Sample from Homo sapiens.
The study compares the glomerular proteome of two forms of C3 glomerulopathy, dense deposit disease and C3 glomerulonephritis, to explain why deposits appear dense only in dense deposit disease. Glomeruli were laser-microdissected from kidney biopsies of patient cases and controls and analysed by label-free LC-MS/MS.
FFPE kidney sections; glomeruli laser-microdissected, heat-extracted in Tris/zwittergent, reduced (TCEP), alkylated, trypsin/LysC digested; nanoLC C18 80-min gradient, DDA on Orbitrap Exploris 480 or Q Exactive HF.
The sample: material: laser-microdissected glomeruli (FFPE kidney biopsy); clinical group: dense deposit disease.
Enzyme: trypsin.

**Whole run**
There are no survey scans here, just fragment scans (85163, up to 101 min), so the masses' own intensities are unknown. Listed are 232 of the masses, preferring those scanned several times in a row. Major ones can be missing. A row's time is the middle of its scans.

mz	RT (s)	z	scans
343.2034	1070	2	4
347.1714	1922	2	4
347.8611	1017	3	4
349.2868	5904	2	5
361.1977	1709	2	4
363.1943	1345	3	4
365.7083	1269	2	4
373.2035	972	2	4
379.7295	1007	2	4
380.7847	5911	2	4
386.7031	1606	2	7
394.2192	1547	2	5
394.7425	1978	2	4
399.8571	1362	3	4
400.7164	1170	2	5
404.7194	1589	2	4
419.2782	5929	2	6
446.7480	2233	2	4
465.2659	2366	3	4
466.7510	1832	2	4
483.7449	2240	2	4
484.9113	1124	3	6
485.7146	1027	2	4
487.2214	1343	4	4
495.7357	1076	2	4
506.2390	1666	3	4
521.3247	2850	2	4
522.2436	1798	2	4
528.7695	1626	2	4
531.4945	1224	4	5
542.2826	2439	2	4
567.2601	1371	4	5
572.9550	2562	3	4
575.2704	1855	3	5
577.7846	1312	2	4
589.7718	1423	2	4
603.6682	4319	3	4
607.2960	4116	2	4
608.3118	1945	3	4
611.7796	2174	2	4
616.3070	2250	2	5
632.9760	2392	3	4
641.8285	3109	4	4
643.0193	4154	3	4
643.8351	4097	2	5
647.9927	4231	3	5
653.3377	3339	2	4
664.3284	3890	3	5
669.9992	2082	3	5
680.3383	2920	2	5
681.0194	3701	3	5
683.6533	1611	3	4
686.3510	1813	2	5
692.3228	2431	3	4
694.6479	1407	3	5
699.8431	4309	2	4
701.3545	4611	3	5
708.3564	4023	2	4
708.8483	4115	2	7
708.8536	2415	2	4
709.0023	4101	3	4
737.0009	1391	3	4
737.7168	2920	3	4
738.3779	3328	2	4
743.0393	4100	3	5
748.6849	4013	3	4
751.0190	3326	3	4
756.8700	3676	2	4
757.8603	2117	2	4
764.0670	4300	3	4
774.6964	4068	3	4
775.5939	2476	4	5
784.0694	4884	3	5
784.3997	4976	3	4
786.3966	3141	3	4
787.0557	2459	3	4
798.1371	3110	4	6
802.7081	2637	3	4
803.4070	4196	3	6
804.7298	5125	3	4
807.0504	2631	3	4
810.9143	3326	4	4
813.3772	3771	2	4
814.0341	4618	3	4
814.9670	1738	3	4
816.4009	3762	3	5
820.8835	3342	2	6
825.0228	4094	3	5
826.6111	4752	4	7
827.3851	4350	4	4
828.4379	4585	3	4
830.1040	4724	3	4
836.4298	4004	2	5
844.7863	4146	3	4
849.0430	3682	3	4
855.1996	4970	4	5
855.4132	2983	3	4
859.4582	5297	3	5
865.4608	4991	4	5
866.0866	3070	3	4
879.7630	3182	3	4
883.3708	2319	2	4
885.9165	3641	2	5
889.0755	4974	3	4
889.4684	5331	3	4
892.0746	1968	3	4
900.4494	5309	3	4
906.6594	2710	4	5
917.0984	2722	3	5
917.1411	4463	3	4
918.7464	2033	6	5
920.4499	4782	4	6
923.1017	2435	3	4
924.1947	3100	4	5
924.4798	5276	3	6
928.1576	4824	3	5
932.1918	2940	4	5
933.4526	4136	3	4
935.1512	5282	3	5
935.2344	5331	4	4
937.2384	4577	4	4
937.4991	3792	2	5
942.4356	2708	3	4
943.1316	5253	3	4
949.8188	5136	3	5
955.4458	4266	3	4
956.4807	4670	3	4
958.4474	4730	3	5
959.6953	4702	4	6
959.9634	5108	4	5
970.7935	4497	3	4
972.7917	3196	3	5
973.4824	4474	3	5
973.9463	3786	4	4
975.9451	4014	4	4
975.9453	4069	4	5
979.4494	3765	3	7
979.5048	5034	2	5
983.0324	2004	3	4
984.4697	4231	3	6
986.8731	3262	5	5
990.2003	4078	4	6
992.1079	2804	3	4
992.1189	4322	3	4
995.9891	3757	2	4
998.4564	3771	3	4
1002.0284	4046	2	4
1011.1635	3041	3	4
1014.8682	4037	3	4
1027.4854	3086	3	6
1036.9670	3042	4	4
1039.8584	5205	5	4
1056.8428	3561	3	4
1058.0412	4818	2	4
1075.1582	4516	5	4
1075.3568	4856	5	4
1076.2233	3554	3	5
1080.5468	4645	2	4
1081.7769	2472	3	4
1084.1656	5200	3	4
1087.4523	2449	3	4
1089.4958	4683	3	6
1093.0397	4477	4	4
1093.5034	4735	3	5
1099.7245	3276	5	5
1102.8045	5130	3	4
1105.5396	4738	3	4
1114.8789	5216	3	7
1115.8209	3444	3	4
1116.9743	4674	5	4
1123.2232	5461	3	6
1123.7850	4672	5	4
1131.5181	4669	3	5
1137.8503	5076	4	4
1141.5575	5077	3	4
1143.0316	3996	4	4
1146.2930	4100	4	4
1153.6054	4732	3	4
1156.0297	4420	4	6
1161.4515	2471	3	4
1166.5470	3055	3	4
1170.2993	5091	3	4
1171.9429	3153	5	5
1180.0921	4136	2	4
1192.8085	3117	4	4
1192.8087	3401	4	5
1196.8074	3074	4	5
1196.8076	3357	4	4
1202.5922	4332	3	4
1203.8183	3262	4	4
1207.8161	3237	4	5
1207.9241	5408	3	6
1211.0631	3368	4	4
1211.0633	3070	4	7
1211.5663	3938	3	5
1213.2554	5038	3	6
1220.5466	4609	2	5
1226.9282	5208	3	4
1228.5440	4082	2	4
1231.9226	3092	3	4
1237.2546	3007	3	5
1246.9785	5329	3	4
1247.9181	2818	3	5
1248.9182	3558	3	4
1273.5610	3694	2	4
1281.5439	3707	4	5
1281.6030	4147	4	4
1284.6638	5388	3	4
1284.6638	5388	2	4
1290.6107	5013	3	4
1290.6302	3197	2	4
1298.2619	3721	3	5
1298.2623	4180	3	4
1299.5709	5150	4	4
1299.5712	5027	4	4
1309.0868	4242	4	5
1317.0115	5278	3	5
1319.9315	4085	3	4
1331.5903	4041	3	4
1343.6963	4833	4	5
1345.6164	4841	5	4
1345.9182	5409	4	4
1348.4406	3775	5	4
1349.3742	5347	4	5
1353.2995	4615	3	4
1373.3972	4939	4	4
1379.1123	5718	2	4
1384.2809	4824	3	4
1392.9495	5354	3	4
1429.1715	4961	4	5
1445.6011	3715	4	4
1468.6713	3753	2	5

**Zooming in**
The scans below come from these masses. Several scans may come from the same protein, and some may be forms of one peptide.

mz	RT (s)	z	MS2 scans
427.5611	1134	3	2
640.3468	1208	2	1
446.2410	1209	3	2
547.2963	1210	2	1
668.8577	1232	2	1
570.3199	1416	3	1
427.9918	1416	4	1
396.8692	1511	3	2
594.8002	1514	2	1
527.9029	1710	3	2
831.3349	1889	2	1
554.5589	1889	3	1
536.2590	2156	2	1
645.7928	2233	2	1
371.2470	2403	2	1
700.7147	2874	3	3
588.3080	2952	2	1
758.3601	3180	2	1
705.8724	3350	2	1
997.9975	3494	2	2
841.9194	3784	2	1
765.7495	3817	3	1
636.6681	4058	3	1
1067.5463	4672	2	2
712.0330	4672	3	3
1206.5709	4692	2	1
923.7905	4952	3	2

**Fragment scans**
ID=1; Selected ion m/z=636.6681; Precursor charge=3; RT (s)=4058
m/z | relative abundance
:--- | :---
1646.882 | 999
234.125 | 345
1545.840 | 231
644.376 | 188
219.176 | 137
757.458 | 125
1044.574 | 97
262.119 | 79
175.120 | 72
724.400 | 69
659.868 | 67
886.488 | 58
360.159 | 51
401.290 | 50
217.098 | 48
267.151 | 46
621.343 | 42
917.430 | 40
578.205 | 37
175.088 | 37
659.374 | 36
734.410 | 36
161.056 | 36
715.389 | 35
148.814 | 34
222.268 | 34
Assigned peaks:
m/z 175.12: y1 +R
m/z 401.29: y3 +II
m/z 644.38: y5 +NE
m/z 757.46: y6 +I
m/z 886.49: y7 +E
m/z 1044.57: y9 +SA
m/z 659.37: y11 2+ +K(+14.02)M
m/z 1545.84: y13 +VE
m/z 1646.88: y14 +T
m/z 262.12: b2 +NF
m/z 715.39: b6-H2O
m/z 234.13: a2
Ranking: {"NFTVEK(+14.02)MSAEINEIIR": "85%"}
From: Vinculin (VCL, P18206)

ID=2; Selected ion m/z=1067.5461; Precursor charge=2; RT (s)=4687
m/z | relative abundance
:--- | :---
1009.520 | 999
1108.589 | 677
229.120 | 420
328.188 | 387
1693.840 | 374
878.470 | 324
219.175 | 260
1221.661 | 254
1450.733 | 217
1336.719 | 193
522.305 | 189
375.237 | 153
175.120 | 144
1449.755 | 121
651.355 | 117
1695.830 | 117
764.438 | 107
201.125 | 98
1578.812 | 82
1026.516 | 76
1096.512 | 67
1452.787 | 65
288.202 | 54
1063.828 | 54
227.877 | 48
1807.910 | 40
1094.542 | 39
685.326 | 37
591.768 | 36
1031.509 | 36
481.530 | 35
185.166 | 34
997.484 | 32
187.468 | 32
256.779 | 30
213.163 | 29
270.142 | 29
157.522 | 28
Assigned peaks:
m/z 175.12: y1 +R
m/z 288.20: y2 +I
m/z 375.24: y3 +S
m/z 522.31: y4 +F
m/z 651.36: y5 +E
m/z 764.44: y6 +L
m/z 878.47: y7 +N
m/z 1009.52: y8 +M
m/z 1108.59: y9 +V
m/z 1221.66: y10 +L
m/z 1449.76: y12 +NN
m/z 1578.81: y13 +E
m/z 1693.84: y14 +D
m/z 229.12: b2 +VE
m/z 328.19: b3 +V
m/z 1026.52: b9
m/z 201.13: a2
Ranking: {"VEVLDENNLVMNLEFSIR": "99%"}
From: Secreted phosphoprotein 24 (SPP2, Q13103)

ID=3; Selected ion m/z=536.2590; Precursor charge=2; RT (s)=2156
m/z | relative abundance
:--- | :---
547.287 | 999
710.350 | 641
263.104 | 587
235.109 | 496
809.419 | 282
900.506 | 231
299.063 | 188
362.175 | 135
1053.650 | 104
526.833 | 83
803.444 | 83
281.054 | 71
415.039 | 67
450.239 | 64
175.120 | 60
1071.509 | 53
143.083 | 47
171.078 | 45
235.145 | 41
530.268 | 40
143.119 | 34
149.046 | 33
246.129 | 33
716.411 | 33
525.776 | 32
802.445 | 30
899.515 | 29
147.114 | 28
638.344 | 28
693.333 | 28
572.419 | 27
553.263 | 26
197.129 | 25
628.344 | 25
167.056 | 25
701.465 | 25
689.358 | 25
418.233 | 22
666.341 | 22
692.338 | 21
Assigned peaks:
m/z 175.12: y1 +R
m/z 547.29: y5
m/z 710.35: y6 +Y
m/z 809.42: y7 +V
m/z 263.10: b2 +DF
m/z 362.18: b3 +V
m/z 692.34: y6-H2O
m/z 235.11: a2
Ranking: {"DFVYPSSTR": "99%"}
From: Vinexin (SORBS3, O60504)

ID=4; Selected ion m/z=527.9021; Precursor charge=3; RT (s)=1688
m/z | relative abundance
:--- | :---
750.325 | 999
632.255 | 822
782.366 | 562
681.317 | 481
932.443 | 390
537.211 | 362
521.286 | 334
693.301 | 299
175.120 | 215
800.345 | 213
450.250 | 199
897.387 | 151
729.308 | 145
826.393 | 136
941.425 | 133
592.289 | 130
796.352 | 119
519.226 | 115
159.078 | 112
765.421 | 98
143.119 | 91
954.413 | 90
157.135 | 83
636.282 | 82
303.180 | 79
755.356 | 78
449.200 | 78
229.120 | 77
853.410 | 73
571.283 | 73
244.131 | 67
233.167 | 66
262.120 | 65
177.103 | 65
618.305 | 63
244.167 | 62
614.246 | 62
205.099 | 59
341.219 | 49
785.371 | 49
Assigned peaks:
m/z 175.12: y1 +R
m/z 303.18: y2 +Q
m/z 450.25: y3 +F
m/z 521.29: y4 +A
m/z 681.32: y5 +C(+57.02)
m/z 782.37: y6 +T
m/z 853.41: y7 +A
m/z 244.13: b2 +KD
m/z 632.26: b6
m/z 729.31: b7 +P
m/z 800.35: b8 +A
m/z 932.44: y8-H2O
m/z 614.25: b6-H2O
Ranking: {"KDSGEDPATC(+57.02)AFQR": "99%"}
From: Secreted phosphoprotein 24 (SPP2, Q13103)

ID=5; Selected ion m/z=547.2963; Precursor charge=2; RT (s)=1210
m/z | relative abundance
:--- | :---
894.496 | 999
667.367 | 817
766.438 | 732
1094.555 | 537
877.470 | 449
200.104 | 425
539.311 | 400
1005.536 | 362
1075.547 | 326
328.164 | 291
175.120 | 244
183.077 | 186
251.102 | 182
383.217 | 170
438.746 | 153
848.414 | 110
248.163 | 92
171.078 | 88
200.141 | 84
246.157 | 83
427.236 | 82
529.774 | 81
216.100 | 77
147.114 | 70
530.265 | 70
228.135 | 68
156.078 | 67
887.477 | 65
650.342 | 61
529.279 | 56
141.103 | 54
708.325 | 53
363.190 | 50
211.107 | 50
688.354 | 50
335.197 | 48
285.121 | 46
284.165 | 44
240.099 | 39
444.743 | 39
Assigned peaks:
m/z 175.12: y1 +R
m/z 246.16: y2 +A
m/z 383.22: y3 +H
m/z 539.31: y5 +GV
m/z 667.37: y6 +Q
m/z 766.44: y7 +V
m/z 894.50: y8 +Q
m/z 200.10: b2 +AQ
m/z 328.16: b3 +Q
m/z 427.24: b4 +V
m/z 650.34: y6-NH3
m/z 877.47: y8-NH3
m/z 1005.54: y9-NH3
m/z 183.08: b2-NH3
m/z 200.14: int. QV-CO
m/z 228.14: int. QV
Ranking: {"AQQVQGVHAR": "99%"}
From: Secreted phosphoprotein 24 (SPP2, Q13103)

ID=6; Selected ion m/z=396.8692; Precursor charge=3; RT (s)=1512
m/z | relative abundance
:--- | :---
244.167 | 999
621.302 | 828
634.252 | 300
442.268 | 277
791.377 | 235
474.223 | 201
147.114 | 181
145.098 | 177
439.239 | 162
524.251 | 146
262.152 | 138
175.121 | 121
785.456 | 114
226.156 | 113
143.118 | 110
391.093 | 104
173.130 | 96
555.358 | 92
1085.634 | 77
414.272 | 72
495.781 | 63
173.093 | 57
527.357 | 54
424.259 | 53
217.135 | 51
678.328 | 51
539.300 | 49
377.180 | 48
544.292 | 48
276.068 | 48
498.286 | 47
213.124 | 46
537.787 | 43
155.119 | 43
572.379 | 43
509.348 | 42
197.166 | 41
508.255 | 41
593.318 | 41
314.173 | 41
Assigned peaks:
m/z 147.11: y1 +K
m/z 244.17: y2 +P
m/z 474.22: y4 +DD
m/z 634.25: y5 +C(+57.02)
m/z 442.27: b4
m/z 555.36: b5 +L
m/z 226.16: y2-H2O
m/z 424.26: b4-H2O
m/z 213.12: b4-NH3 2+
m/z 414.27: a4
m/z 527.36: a5
m/z 314.17: int. IAE
m/z 391.09: int. C(+57.02)DD
Ranking: {"KIAELC(+57.02)DDPK": "99%"}
From: Vinculin (VCL, P18206)

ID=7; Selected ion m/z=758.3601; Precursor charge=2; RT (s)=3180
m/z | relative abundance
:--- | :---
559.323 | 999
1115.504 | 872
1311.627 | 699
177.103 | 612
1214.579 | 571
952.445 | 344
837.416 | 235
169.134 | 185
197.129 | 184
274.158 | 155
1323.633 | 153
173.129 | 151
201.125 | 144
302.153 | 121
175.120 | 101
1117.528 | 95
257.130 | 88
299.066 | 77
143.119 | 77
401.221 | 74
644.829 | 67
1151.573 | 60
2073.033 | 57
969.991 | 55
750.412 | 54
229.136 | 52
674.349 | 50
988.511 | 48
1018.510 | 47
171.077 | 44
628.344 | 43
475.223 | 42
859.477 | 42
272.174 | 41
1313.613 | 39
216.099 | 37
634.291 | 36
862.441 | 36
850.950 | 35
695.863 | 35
Assigned peaks:
m/z 175.12: y1 +R
m/z 559.32: y5
m/z 674.35: y6 +D
m/z 837.42: y7 +Y
m/z 952.45: y8 +D
m/z 1115.50: y9 +Y
m/z 1214.58: y10 +V
m/z 1311.63: y11 +P
m/z 302.15: b3 +GFP
m/z 401.22: b4 +V
m/z 177.10: a2
m/z 274.16: a3
m/z 169.13: int. PV-CO
m/z 173.13: int. SL-CO
m/z 197.13: int. PV
m/z 201.13: int. SL
m/z 475.22: int. PVYD
Ranking: {"GFPVYDYDPSSLR": "99%"}
From: Secreted phosphoprotein 24 (SPP2, Q13103)

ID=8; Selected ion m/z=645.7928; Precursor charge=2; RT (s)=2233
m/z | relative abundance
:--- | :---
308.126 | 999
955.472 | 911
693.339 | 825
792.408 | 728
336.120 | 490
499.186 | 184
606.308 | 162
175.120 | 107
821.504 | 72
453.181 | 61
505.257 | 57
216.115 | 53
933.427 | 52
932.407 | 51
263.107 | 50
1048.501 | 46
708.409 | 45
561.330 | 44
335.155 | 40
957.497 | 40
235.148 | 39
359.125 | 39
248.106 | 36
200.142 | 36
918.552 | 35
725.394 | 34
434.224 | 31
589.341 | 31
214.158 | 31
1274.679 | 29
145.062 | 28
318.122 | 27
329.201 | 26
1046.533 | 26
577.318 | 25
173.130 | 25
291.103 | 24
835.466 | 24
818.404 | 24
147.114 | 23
Assigned peaks:
m/z 175.12: y1 +R
m/z 335.16: y2 +C(+57.02)
m/z 434.22: y3 +V
m/z 505.26: y4 +A
m/z 606.31: y5 +T
m/z 693.34: y6 +S
m/z 792.41: y7 +V
m/z 955.47: y8 +Y
m/z 336.12: b2 +(+57.02)-DY
m/z 499.19: b3 +Y
m/z 318.12: y2-NH3
m/z 145.06: a1
m/z 308.13: a2
Ranking: {"(+57.02)-DYYVSTAVC(+57.02)R": "70%"}
From: Secreted phosphoprotein 24 (SPP2, Q13103), if the peptide is right

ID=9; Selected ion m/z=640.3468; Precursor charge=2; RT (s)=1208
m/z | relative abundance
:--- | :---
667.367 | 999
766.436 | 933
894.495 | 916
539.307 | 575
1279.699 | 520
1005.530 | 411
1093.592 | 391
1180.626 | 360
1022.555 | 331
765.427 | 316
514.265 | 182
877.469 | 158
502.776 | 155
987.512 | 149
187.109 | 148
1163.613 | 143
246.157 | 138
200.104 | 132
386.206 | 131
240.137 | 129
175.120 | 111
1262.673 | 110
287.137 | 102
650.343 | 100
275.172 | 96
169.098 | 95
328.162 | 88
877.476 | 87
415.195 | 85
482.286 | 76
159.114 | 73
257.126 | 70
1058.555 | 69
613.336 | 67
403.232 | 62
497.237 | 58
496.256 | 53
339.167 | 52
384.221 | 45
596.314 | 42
Relative to scan 5, this peptide measures about 186.10 Da heavier. Recurring here: that scan's y1, y2, y5, y6, y7 and y8. Moved by the same mass: that scan's b2 to 386.21 (b4 here), b3 to 514.27 (b5 here), b4 to 613.34 (b6 here).
Assigned peaks:
m/z 175.12: y1 +R
m/z 246.16: y2 +A
m/z 482.29: y4 +VH
m/z 539.31: y5 +G
m/z 667.37: y6 +Q
m/z 766.44: y7 +V
m/z 894.50: y8 +Q
m/z 1022.56: y9 +Q
m/z 1093.59: y10 +A
m/z 1180.63: y11 +S
m/z 187.11: b2 +VS
m/z 386.21: b4 +AQ
m/z 514.27: b5 +Q
m/z 613.34: b6 +V
m/z 650.34: y6-NH3
m/z 877.47: y8-NH3
m/z 1005.53: y9-NH3
m/z 169.10: b2-H2O
m/z 240.14: b3-H2O
m/z 496.26: b5-H2O
m/z 497.24: b5-NH3
m/z 159.11: a2
m/z 1279.70: parent
m/z 200.10: int. AQ
m/z 257.13: int. QQ
m/z 287.14: int. SAQ
m/z 328.16: int. AQQ
m/z 415.20: int. SAQQ
Ranking: {"VSAQQVQGVHAR": "99%"}
From: Secreted phosphoprotein 24 (SPP2, Q13103)

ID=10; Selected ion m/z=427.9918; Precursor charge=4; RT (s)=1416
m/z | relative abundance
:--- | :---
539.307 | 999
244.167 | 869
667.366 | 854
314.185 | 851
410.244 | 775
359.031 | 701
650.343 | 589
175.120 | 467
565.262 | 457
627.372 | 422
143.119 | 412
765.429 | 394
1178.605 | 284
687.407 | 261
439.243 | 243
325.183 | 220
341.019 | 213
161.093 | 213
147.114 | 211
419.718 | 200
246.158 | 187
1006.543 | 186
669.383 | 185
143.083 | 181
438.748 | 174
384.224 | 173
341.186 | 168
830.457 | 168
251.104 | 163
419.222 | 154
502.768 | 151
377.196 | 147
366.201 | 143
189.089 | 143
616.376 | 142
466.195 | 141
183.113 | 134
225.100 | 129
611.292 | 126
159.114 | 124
Assigned peaks:
m/z 175.12: y1 +R
m/z 246.16: y2 +A
m/z 539.31: y5 +GVH
m/z 667.37: y6 +Q
m/z 189.09: b2 +ST
m/z 687.41: b7
m/z 650.34: y6-NH3
m/z 439.24: y8-NH3 2+
m/z 161.09: a2
m/z 384.22: int. VQGV
Ranking: {"STVK(+14.02)VSAQQVQGVHAR": "35%"}
From: Secreted phosphoprotein 24 (SPP2, Q13103), if the peptide is right

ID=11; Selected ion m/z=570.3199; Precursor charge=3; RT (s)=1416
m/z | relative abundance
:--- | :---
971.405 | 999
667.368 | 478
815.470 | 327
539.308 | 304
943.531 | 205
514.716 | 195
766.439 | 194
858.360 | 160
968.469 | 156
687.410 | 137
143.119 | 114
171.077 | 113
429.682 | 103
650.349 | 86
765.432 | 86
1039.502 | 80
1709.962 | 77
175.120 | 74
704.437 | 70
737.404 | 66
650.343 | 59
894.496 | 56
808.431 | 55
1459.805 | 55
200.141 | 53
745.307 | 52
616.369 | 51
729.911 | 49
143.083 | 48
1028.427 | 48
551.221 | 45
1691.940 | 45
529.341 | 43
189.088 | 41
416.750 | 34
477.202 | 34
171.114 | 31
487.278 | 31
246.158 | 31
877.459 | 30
Compared with scan 9, this peptide measures about 429.26 Da heavier. Recurring here: scan 9's y1, y2, y5, y6, y7 and y8. Moved by the same mass: scan 9's b2 to 616.37 (b6 here), b4 to 815.47 (b8 here), b5 to 943.53 (b9 here).
Assigned peaks:
m/z 175.12: y1 +R
m/z 246.16: y2 +A
m/z 539.31: y5 +GVH
m/z 667.37: y6 +Q
m/z 766.44: y7 +V
m/z 894.50: y8 +Q
m/z 189.09: b2 +ST
m/z 529.34: b5 +VK(+14.02)V
m/z 616.37: b6 +S
m/z 687.41: b7 +A
m/z 815.47: b8 +Q
m/z 943.53: b9 +Q
m/z 650.34: y6-NH3
m/z 171.08: b2-H2O
Ranking: {"STVK(+14.02)VSAQQVQGVHAR": "85%"}
From: Secreted phosphoprotein 24 (SPP2, Q13103)

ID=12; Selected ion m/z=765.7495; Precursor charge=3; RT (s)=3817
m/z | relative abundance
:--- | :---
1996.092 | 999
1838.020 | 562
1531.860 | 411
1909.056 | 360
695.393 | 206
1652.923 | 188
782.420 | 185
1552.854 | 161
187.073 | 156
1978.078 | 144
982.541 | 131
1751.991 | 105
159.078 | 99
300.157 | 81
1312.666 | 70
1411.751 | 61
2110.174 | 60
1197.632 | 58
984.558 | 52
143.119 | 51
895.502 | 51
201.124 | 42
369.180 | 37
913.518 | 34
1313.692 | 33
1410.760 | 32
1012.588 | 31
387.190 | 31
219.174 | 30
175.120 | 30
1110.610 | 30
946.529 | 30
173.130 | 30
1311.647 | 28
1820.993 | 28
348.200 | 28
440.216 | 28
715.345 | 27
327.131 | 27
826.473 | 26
Assigned peaks:
m/z 175.12: y1 +R
m/z 695.39: y5
m/z 348.20: y5 2+
m/z 782.42: y6 +S
m/z 895.50: y7 +L
m/z 982.54: y8 +S
m/z 1110.61: y9 +Q
m/z 1197.63: y10 +S
m/z 1311.65: y11 +N
m/z 1410.76: y12 +V
m/z 1552.85: y13 +K(+14.02)
m/z 826.47: y14 2+ +V
m/z 1838.02: y16 +SV
m/z 1909.06: y17 +A
m/z 1996.09: y18 +S
m/z 187.07: b2 +DA
m/z 300.16: b3 +L
m/z 387.19: b4 +S
m/z 984.56: b10
m/z 1313.69: b13 +NSQ
m/z 1820.99: y16-NH3
m/z 946.53: y17-NH3 2+
m/z 1978.08: y18-H2O
m/z 369.18: b4-H2O
m/z 440.22: b5-H2O
m/z 159.08: a2
m/z 173.13: int. LS-CO
m/z 201.12: int. LS
Ranking: {"DALSASVVK(+14.02)VNSQSLSPYLFR": "90%"}
From: Secreted phosphoprotein 24 (SPP2, Q13103)

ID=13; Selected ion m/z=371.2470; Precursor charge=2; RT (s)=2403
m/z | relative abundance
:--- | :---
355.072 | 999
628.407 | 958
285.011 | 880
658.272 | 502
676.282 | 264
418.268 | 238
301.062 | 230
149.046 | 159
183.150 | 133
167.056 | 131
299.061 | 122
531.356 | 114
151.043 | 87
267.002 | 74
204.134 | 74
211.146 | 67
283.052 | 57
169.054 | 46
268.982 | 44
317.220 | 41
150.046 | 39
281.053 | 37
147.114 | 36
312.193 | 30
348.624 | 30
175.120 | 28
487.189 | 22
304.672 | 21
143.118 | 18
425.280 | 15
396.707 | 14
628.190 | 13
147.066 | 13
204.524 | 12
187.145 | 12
Assigned peaks:
m/z 147.11: y1 +K
m/z 204.13: y2 +G
m/z 317.22: y3 +L
m/z 418.27: y4 +T
m/z 531.36: y5 +I
m/z 628.41: y6 +P
m/z 211.15: b2 +IP
m/z 425.28: b4 +IT
m/z 183.15: a2
m/z 312.19: int. PIT
Ranking: {"IPITLGK": "99%"}
From: Hepatic triacylglycerol lipase (LIPC, P11150)

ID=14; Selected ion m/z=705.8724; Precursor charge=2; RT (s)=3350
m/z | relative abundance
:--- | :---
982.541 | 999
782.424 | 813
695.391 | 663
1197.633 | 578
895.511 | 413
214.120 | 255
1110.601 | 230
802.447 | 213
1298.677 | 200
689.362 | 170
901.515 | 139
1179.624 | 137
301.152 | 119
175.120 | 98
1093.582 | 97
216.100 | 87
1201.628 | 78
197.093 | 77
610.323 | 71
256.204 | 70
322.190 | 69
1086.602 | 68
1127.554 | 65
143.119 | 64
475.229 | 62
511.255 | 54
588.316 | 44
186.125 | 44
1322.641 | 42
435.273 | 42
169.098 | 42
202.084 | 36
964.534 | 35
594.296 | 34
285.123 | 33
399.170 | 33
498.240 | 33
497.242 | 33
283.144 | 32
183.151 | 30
Against scan 12, this peptide measures about 884.50 Da lighter. The peaks in common include scan 12's y1, y5, y6, y7, y8, y9 and y10.
Assigned peaks:
m/z 175.12: y1 +R
m/z 322.19: y2 +F
m/z 435.27: y3 +L
m/z 695.39: y5 +PY
m/z 782.42: y6 +S
m/z 895.51: y7 +L
m/z 982.54: y8 +S
m/z 1110.60: y9 +Q
m/z 1197.63: y10 +S
m/z 214.12: b2 +VN
m/z 301.15: b3 +S
m/z 964.53: y8-H2O
m/z 1093.58: y9-NH3
m/z 1179.62: y10-H2O
m/z 197.09: b2-NH3
m/z 283.14: b3-H2O
m/z 186.13: a2
m/z 202.08: int. NS
m/z 216.10: int. SQ
Ranking: {"VNSQSLSPYLFR": "99%"}
From: Secreted phosphoprotein 24 (SPP2, Q13103)

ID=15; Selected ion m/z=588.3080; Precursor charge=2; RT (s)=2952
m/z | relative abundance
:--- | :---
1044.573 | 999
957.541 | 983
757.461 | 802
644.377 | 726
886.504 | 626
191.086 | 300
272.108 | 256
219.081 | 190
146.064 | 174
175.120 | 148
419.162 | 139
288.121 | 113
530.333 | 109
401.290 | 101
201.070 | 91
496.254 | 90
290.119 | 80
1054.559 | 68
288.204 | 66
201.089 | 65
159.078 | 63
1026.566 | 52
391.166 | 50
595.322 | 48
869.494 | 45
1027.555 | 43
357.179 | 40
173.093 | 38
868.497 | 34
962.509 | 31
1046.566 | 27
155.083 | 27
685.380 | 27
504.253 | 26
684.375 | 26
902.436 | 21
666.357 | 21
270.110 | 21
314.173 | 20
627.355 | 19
Against scan 1, the neutral mass is about 732.38 Da lighter. Recurring here: scan 1's y1, y3, y5, y6, y7 and y9.
Assigned peaks:
m/z 175.12: y1 +R
m/z 288.20: y2 +I
m/z 401.29: y3 +I
m/z 530.33: y4 +E
m/z 644.38: y5 +N
m/z 757.46: y6 +I
m/z 886.50: y7 +E
m/z 957.54: y8 +A
m/z 1044.57: y9 +S
m/z 219.08: b2 +MS
m/z 290.12: b3 +A
m/z 419.16: b4 +E
m/z 627.36: y5-NH3
m/z 868.50: y7-H2O
m/z 1026.57: y9-H2O
m/z 1027.56: y9-NH3
m/z 201.07: b2-H2O
m/z 272.11: b3-H2O
m/z 191.09: a2
m/z 391.17: a4
m/z 159.08: int. SA
m/z 173.09: int. AE-CO
m/z 201.09: int. AE
m/z 270.11: int. SAE-H2O
m/z 288.12: int. SAE
m/z 314.17: int. AEI
m/z 357.18: int. EIN
Ranking: {"MSAEINEIIR": "99%"}
From: Vinculin (VCL, P18206)

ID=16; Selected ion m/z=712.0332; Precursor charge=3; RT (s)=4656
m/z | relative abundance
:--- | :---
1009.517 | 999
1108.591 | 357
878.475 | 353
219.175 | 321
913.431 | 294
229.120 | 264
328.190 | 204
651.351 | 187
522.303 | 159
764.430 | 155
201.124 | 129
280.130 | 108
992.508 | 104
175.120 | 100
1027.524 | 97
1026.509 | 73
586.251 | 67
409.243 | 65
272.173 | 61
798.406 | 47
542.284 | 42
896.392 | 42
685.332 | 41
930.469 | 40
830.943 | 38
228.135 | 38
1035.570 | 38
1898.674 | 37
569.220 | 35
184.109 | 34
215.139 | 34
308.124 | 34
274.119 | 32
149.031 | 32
Same neutral mass as scan 2, in a different charge state. Shared peaks include scan 2's b9, y1, y4, y5, y6, y7, y8 and y9.
Assigned peaks:
m/z 175.12: y1 +R
m/z 522.30: y4 +FSI
m/z 651.35: y5 +E
m/z 764.43: y6 +L
m/z 878.48: y7 +N
m/z 1009.52: y8 +M
m/z 1108.59: y9 +V
m/z 229.12: b2 +VE
m/z 328.19: b3 +V
m/z 685.33: b6 +LDE
m/z 913.43: b8 +NN
m/z 1026.51: b9 +L
m/z 896.39: b8-NH3
m/z 201.12: a2
m/z 228.14: int. NL
Ranking: {"VEVLDENNLVMNLEFSIR": "99%"}
From: Secreted phosphoprotein 24 (SPP2, Q13103)

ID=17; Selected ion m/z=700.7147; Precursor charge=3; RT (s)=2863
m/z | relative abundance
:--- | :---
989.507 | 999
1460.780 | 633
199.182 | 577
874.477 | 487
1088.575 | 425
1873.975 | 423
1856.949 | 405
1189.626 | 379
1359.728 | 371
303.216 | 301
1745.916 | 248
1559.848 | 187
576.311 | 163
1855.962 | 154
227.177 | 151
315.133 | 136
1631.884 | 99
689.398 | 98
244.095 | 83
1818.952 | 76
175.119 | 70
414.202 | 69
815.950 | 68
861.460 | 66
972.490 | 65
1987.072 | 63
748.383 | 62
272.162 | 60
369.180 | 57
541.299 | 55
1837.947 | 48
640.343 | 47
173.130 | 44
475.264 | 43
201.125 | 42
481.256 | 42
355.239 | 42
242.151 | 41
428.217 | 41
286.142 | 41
Assigned peaks:
m/z 175.12: y1 +R
m/z 303.22: y2 +K
m/z 475.26: y4 +GD
m/z 576.31: y5 +T
m/z 689.40: y6 +I
m/z 874.48: y8 +GQ
m/z 989.51: y9 +N(+0.98)
m/z 1088.58: y10 +V
m/z 1189.63: y11 +T
m/z 1359.73: y13 +GL
m/z 1460.78: y14 +T
m/z 1559.85: y15 +V
m/z 815.95: y16 2+ +A
m/z 1745.92: y17 +D
m/z 1873.98: y18 +Q
m/z 1987.07: y19 +I
m/z 227.18: b2 +LI
m/z 355.24: b3 +Q
m/z 541.30: b5 +DA
m/z 972.49: y9-NH3
m/z 1855.96: y18-H2O
m/z 1856.95: y18-NH3
m/z 199.18: a2
m/z 173.13: int. VT-CO
m/z 201.13: int. VT
m/z 242.15: int. IQ
m/z 244.10: int. QD
m/z 272.16: int. AVT
m/z 286.14: int. DAV
m/z 315.13: int. QDA
m/z 414.20: int. QDAV
m/z 428.22: int. IQDA
Ranking: {"LIQDAVTGLTVN(+0.98)GQITGDKR": "99%"}
From: Inter-alpha-trypsin inhibitor heavy chain H3 (ITIH3, Q06033)

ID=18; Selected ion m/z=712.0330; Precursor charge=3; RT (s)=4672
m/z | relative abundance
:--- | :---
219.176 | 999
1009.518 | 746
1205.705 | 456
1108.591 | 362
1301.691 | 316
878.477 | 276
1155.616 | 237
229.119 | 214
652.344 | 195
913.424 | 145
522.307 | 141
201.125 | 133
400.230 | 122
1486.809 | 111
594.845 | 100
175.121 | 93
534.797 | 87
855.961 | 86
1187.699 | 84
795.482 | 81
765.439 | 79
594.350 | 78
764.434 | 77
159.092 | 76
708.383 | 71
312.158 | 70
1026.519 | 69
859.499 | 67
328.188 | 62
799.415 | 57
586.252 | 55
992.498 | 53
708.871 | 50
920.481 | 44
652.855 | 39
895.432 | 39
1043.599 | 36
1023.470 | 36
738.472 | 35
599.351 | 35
Same neutral mass as scan 2, in a different charge state and at about the same time. The peaks in common include that scan's b3, b9, y1, y4, y6, y7, y8 and y9.
Assigned peaks:
m/z 175.12: y1 +R
m/z 522.31: y4 +FSI
m/z 764.43: y6 +LE
m/z 878.48: y7 +N
m/z 1009.52: y8 +M
m/z 1108.59: y9 +V
m/z 229.12: b2 +VE
m/z 328.19: b3 +V
m/z 913.42: b8
m/z 1026.52: b9 +L
m/z 992.50: y8-NH3
m/z 895.43: b8-H2O
m/z 201.13: a2
Ranking: {"VEVLDENNLVMNLEFSIR": "99%"}
From: Secreted phosphoprotein 24 (SPP2, Q13103)

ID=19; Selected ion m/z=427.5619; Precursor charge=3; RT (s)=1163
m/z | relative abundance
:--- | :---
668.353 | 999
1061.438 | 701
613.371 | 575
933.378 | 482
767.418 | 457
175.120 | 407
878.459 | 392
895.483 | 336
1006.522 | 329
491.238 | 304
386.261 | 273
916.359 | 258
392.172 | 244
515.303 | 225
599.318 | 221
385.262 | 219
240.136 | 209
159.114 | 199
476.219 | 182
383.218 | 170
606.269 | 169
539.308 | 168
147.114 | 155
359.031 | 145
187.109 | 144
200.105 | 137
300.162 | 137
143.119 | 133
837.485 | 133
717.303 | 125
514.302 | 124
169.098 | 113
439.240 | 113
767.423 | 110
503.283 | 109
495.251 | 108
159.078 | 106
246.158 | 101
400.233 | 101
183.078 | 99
Against scan 9, this peptide measures about 0.98 Da heavier. Recurring here: scan 9's b2, y1, y2 and y5. Shifted by that mass: scan 9's y6 to 668.35, y7 to 767.42, y8 to 895.48.
Assigned peaks:
m/z 175.12: y1 +R
m/z 246.16: y2 +A
m/z 383.22: y3 +H
m/z 539.31: y5 +GV
m/z 668.35: y6 +Q(+0.98)
m/z 767.42: y7 +V
m/z 895.48: y8 +Q
m/z 187.11: b2 +VS
m/z 878.46: y8-NH3
m/z 1006.52: y9-NH3
m/z 169.10: b2-H2O
m/z 240.14: b3-H2O
m/z 159.11: a2
m/z 159.08: int. SA
m/z 200.11: int. AQ
Ranking: {"VSAQQVQ(+0.98)GVHAR": "99%"}
From: Secreted phosphoprotein 24 (SPP2, Q13103)

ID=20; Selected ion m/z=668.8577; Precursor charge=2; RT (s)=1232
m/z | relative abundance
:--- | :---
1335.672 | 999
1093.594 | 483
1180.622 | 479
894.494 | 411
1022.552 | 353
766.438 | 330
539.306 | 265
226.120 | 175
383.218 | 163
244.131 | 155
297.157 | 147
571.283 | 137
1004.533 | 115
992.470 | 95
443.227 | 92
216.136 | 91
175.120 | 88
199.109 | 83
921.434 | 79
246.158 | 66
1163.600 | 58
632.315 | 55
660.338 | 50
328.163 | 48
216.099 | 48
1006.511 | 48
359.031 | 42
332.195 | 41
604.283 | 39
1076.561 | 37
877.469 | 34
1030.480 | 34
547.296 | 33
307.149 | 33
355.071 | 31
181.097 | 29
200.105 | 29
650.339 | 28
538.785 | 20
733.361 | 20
Compared with scan 9, this peptide measures about 57.02 Da heavier. The peaks in common include that scan's y1, y2, y5, y7, y8, y9, y10 and y11. Shifted by that mass: scan 9's b2 to 244.13, b4 to 443.23, b5 to 571.28.
Assigned peaks:
m/z 175.12: y1 +R
m/z 246.16: y2 +A
m/z 383.22: y3 +H
m/z 539.31: y5 +GV
m/z 766.44: y7 +VQ
m/z 894.49: y8 +Q
m/z 1022.55: y9 +Q
m/z 1093.59: y10 +A
m/z 547.30: y10 2+
m/z 1180.62: y11 +S
m/z 244.13: b2 +(+57.02)-VS
m/z 443.23: b4 +AQ
m/z 571.28: b5 +Q
m/z 650.34: y6-NH3
m/z 877.47: y8-NH3
m/z 1076.56: y10-NH3
m/z 538.79: y10-NH3 2+
m/z 1163.60: y11-NH3
m/z 226.12: b2-H2O
m/z 297.16: b3-H2O
m/z 216.14: a2
m/z 660.34: parent-NH3 2+
m/z 200.11: int. AQ
m/z 328.16: int. AQQ
Ranking: {"(+57.02)-VSAQQVQGVHAR": "80%"}
From: Secreted phosphoprotein 24 (SPP2, Q13103), if the peptide is right

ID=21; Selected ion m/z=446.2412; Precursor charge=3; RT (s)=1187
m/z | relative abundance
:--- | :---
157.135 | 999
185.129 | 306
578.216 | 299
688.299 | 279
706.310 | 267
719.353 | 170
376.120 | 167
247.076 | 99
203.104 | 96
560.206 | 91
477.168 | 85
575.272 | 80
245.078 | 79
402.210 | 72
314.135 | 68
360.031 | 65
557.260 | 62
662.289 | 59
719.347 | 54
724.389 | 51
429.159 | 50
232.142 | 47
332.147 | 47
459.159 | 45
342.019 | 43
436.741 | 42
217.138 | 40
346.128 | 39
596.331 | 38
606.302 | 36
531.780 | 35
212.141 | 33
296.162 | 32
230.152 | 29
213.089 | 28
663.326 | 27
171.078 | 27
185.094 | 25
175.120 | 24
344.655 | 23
Assigned peaks:
m/z 175.12: y1 +R
m/z 596.33: y5
m/z 724.39: y6 +Q
m/z 531.78: y9-NH3 2+
m/z 230.15: a3
Ranking: {"VSAQQVQGVH(+57.02)AR": "35%"}
From: Secreted phosphoprotein 24 (SPP2, Q13103), if the peptide is right

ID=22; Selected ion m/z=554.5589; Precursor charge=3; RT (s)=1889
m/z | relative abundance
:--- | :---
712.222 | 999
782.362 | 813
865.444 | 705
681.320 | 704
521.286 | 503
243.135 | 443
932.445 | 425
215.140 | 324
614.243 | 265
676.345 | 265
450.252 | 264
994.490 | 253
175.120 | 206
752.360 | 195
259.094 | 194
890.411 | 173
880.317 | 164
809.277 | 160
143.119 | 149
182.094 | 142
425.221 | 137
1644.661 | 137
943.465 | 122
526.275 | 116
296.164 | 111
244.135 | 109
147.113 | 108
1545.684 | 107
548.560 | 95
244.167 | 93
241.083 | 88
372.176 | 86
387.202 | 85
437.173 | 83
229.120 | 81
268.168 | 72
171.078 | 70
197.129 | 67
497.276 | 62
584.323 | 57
Compared with scan 4, the neutral mass is about 79.97 Da heavier. The peaks in common include that scan's b2, y1, y3, y4, y5 and y6. Shifted by that mass: scan 4's b6 to 712.22, b7 to 809.28, b8 to 880.32.
Assigned peaks:
m/z 175.12: y1 +R
m/z 450.25: y3 +FQ
m/z 521.29: y4 +A
m/z 681.32: y5 +C(+57.02)
m/z 782.36: y6 +T
m/z 244.14: b2 +KD
m/z 712.22: b6
m/z 809.28: b7 +P
m/z 880.32: b8 +A
m/z 932.45: y8-H2O
m/z 614.24: b6-H3PO4
m/z 548.56: parent-H2O 3+
Ranking: {"KDS(+79.97)GEDPATC(+57.02)AFQR": "95%"}
From: Secreted phosphoprotein 24 (SPP2, Q13103)

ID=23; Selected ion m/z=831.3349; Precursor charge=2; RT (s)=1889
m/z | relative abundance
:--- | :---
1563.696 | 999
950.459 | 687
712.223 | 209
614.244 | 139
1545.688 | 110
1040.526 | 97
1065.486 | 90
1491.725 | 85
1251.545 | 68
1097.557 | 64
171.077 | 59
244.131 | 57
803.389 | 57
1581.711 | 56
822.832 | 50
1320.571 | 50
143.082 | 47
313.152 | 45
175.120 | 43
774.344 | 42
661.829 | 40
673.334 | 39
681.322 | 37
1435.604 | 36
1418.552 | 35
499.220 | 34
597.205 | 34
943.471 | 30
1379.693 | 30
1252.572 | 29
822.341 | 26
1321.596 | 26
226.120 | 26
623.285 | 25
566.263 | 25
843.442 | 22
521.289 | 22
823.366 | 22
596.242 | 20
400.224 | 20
The same neutral mass as scan 22, at another charge and at about the same time. Shared peaks include that scan's b2, b6, y1, y4 and y5.
Assigned peaks:
m/z 175.12: y1 +R
m/z 521.29: y4 +AFQ
m/z 681.32: y5 +C(+57.02)
m/z 950.46: y8 +PAT
m/z 1065.49: y9 +D
m/z 1251.55: y11 +GE
m/z 1418.55: y12 +S(+79.97)
m/z 244.13: b2 +KD
m/z 712.22: b6
m/z 1320.57: y12-H3PO4
m/z 1435.60: y13-H3PO4
m/z 226.12: b2-H2O
m/z 313.15: b3-H3PO4
m/z 499.22: b5-H3PO4
m/z 614.24: b6-H3PO4
m/z 822.34: parent-H2O 2+
m/z 822.83: parent-NH3 2+
Ranking: {"KDS(+79.97)GEDPATC(+57.02)AFQR": "99%"}
From: Secreted phosphoprotein 24 (SPP2, Q13103)

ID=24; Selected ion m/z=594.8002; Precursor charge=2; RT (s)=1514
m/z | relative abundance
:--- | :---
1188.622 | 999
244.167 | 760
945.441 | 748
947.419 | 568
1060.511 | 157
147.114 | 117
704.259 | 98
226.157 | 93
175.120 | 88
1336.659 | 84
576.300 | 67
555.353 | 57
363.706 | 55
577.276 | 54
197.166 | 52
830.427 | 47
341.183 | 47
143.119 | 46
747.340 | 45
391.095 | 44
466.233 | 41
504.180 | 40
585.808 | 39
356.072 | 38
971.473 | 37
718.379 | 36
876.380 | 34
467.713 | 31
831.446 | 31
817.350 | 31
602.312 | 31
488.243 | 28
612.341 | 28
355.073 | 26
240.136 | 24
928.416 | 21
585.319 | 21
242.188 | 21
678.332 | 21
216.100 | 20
Same neutral mass as scan 6, at another charge and at about the same time. The peaks in common include scan 6's b5, y1 and y2.
Assigned peaks:
m/z 147.11: y1 +K
m/z 244.17: y2 +P
m/z 747.34: y6
m/z 876.38: y7 +E
m/z 947.42: y8 +A
m/z 1060.51: y9 +I
m/z 242.19: b2 +KI
m/z 555.35: b5 +AEL
m/z 945.44: b8 +C(+57.02)DD
m/z 226.16: y2-H2O
m/z 341.18: y3-H2O
m/z 928.42: b8-NH3
m/z 391.10: int. C(+57.02)DD
m/z 504.18: int. LC(+57.02)DD
Ranking: {"KIAELC(+57.02)DDPK": "99%"}
From: Vinculin (VCL, P18206)

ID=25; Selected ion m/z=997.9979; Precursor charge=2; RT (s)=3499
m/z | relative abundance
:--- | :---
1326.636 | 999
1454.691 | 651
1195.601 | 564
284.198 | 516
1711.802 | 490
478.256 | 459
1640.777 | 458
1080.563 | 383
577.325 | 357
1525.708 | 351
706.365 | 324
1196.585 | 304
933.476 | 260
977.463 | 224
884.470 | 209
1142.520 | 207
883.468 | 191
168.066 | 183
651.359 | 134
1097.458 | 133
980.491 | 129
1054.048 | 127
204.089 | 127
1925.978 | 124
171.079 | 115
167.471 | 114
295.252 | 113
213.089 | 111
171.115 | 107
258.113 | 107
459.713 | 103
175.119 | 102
Assigned peaks:
m/z 478.26: y4
m/z 577.33: y5 +V
m/z 706.37: y6 +E
m/z 933.48: y8 +QV
m/z 1080.56: y9 +F
m/z 1195.60: y10 +D
m/z 1326.64: y11 +M
m/z 1454.69: y12 +Q
m/z 1525.71: y13 +A
m/z 171.12: b2 +LG
m/z 284.20: b3 +I
m/z 651.36: b7-NH3
Ranking: {"LGIANAQMDFQVEVTTEK at M+1": "90%", "LGIAN(+0.98)AQMDFQVEVTTEK": "10%"}
Deamidation and a 13C precursor both add about 1 Da.
From: Inter-alpha-trypsin inhibitor heavy chain H3 (ITIH3, Q06033)

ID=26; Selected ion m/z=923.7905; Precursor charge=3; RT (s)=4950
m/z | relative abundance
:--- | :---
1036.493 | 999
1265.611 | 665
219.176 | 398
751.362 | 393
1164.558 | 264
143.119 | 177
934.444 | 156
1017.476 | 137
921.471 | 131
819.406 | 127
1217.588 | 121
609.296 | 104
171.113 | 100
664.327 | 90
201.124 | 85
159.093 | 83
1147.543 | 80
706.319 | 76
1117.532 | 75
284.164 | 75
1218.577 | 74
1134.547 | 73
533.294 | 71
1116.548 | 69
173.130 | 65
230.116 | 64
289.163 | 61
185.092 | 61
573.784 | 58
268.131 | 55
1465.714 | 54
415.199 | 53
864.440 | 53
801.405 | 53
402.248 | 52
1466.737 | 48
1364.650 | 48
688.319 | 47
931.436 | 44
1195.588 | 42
Assigned peaks:
m/z 289.16: y2 +NR
m/z 402.25: y3 +I
m/z 533.29: y4 +M
m/z 664.33: y5 +M
m/z 751.36: y6 +S
m/z 864.44: y7 +L
m/z 921.47: y8 +G
m/z 1036.49: y9 +D
m/z 1164.56: y10 +Q
m/z 1265.61: y11 +T
m/z 1364.65: y12 +V
m/z 1465.71: y13 +T
m/z 171.11: b2 +AV
m/z 1147.54: y10-NH3
m/z 573.78: y10-H2O 2+
m/z 143.12: a2
m/z 173.13: int. TV-CO
m/z 185.09: int. PS
m/z 201.12: int. TV
m/z 230.12: int. TQ
m/z 284.16: int. VPS
m/z 415.20: int. WLD
m/z 706.32: int. PSTFSW
m/z 159.09: Imm-W
Ranking: {"AVPSTFSWLDTVTVTQDGLSMMINR": "99%"}
From: Inter-alpha-trypsin inhibitor heavy chain H3 (ITIH3, Q06033)

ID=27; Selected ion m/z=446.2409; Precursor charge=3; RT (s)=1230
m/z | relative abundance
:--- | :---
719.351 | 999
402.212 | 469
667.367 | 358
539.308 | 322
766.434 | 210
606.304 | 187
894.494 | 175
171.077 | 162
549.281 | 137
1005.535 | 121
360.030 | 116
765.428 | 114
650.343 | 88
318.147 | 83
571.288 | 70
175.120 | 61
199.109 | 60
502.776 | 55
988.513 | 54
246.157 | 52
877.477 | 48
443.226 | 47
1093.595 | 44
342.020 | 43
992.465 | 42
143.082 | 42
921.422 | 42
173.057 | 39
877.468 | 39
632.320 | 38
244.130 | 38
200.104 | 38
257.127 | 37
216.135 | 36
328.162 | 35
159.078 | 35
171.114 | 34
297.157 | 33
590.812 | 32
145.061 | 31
Against scan 9, the neutral mass is about 57.02 Da heavier. Recurring here: scan 9's y1, y2, y5, y6, y7, y8 and y10. Shifted by that mass: scan 9's b2 to 244.13, b4 to 443.23, b5 to 571.29.
Assigned peaks:
m/z 175.12: y1 +R
m/z 246.16: y2 +A
m/z 539.31: y5 +GVH
m/z 667.37: y6 +Q
m/z 766.43: y7 +V
m/z 894.49: y8 +Q
m/z 1093.60: y10 +AQ
m/z 590.81: y11 2+ +S
m/z 244.13: b2 +(+57.02)-VS
m/z 443.23: b4 +AQ
m/z 571.29: b5 +Q
m/z 650.34: y6-NH3
m/z 877.47: y8-NH3
m/z 1005.54: y9-NH3
m/z 297.16: b3-H2O
m/z 216.14: a2
m/z 328.16: int. AQQ
Ranking: {"(+57.02)-VSAQQVQGVHAR": "90%"}
From: Secreted phosphoprotein 24 (SPP2, Q13103)

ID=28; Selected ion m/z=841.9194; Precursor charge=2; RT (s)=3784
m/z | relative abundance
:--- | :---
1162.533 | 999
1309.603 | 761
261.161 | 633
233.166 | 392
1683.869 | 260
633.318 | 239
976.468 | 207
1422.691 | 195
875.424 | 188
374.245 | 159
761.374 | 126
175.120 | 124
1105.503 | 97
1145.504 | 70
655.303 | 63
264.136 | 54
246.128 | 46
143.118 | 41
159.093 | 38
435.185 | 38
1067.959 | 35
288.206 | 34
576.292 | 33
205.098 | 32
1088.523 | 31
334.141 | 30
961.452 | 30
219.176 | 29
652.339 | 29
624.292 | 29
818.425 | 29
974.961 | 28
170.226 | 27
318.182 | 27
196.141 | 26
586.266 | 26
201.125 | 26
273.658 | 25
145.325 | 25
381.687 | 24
Assigned peaks:
m/z 175.12: y1 +R
m/z 288.21: y2 +I
m/z 576.29: y4 +C(+57.02)Q
m/z 633.32: y5 +G
m/z 761.37: y6 +Q
m/z 875.42: y7 +N
m/z 976.47: y8 +T
m/z 1105.50: y9 +E
m/z 1162.53: y10 +G
m/z 1309.60: y11 +F
m/z 655.30: y11 2+
m/z 1422.69: y12 +L
m/z 261.16: b2 +FL
m/z 374.25: b3 +L
m/z 1145.50: y10-NH3
m/z 233.17: a2
m/z 205.10: int. FG
m/z 318.18: int. LFG
m/z 334.14: int. FGE
Ranking: {"FLLFGETNQGC(+57.02)QIR": "99%"}
From: Hepatic triacylglycerol lipase (LIPC, P11150)

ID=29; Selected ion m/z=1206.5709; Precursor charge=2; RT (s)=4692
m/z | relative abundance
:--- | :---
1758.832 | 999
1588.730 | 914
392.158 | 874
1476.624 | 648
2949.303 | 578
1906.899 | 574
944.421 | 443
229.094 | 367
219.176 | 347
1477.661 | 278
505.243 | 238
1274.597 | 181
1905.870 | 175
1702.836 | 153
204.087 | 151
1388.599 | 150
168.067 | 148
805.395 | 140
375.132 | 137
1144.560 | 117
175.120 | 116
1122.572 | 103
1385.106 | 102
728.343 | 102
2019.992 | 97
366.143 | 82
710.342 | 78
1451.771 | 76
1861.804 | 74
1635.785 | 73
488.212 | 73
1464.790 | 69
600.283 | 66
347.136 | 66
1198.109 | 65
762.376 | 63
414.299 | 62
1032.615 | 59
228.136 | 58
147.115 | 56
Assigned peaks:
m/z 175.12: y1 +R
m/z 600.28: y4 +FYD
m/z 728.34: y5 +Q
m/z 944.42: y7 +SE
m/z 1388.60: y11
m/z 1588.73: y13 +IS
m/z 1758.83: y15 +GL
m/z 1905.87: y16 +F
m/z 229.09: b2 +NN
m/z 392.16: b3 +Y
m/z 505.24: b4 +L
m/z 710.34: y5-H2O
m/z 375.13: b3-NH3
m/z 488.21: b4-NH3
m/z 805.40: b7-NH3
Ranking: {"NNYLFGLISDESISEQFYDR at M+2": "99%"}
From: Secreted phosphoprotein 24 (SPP2, Q13103)

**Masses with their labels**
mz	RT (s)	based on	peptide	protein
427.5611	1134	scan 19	VSAQQVQ(+0.98)GVHAR	SPP2
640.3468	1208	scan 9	VSAQQVQGVHAR	SPP2
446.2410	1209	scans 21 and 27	(+57.02)-VSAQQVQGVHAR	SPP2
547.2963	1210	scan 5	AQQVQGVHAR	SPP2
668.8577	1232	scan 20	(+57.02)-VSAQQVQGVHAR (uncertain)	SPP2, if the peptide is right
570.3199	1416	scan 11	STVK(+14.02)VSAQQVQGVHAR	SPP2
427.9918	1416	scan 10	STVK(+14.02)VSAQQVQGVHAR (only a guess)	SPP2, if the peptide is right
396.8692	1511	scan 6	KIAELC(+57.02)DDPK	VCL
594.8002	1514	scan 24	KIAELC(+57.02)DDPK	VCL
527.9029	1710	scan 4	KDSGEDPATC(+57.02)AFQR	SPP2
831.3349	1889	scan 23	KDS(+79.97)GEDPATC(+57.02)AFQR	SPP2
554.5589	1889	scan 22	KDS(+79.97)GEDPATC(+57.02)AFQR	SPP2
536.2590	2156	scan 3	DFVYPSSTR	SORBS3
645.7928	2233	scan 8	(+57.02)-DYYVSTAVC(+57.02)R (uncertain)	SPP2, if the peptide is right
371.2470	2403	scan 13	IPITLGK	LIPC
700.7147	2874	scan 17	LIQDAVTGLTVN(+0.98)GQITGDKR	ITIH3
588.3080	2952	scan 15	MSAEINEIIR	VCL
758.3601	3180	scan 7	GFPVYDYDPSSLR	SPP2
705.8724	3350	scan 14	VNSQSLSPYLFR	SPP2
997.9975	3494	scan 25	LGIANAQMDFQVEVTTEK at M+1	ITIH3
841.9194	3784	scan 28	FLLFGETNQGC(+57.02)QIR	LIPC
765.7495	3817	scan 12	DALSASVVK(+14.02)VNSQSLSPYLFR	SPP2
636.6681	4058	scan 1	NFTVEK(+14.02)MSAEINEIIR	VCL
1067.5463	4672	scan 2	VEVLDENNLVMNLEFSIR	SPP2
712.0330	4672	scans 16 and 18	VEVLDENNLVMNLEFSIR	SPP2
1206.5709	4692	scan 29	NNYLFGLISDESISEQFYDR at M+2	SPP2
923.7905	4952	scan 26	AVPSTFSWLDTVTVTQDGLSMMINR	ITIH3

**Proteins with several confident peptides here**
- Scans 1, 6, 15 and 24: 3 peptides of Vinculin (VCL, P18206). These scans cover residues 231-246 and 417-426 of its 1134 residues.
- Scans 2, 4, 5, 7, 9, 11, 12, 14, 16, 18, 19, 22, 23, 27 and 29: 9 peptides of Secreted phosphoprotein 24 (SPP2, Q13103). These scans cover residues 29-62, 71-88, 94-107, 118-133 and 162-181 of its 211 residues. Scans 8, 10, 20 and 21 may belong here too.
- Scans 13 and 28: 2 peptides of Hepatic triacylglycerol lipase (LIPC, P11150). These scans cover residues 52-65 and 386-392 of its 499 residues.
- Scans 17, 25 and 26: 3 peptides of Inter-alpha-trypsin inhibitor heavy chain H3 (ITIH3, Q06033). These scans cover residues 679-698, 713-730 and 737-761 of its 890 residues.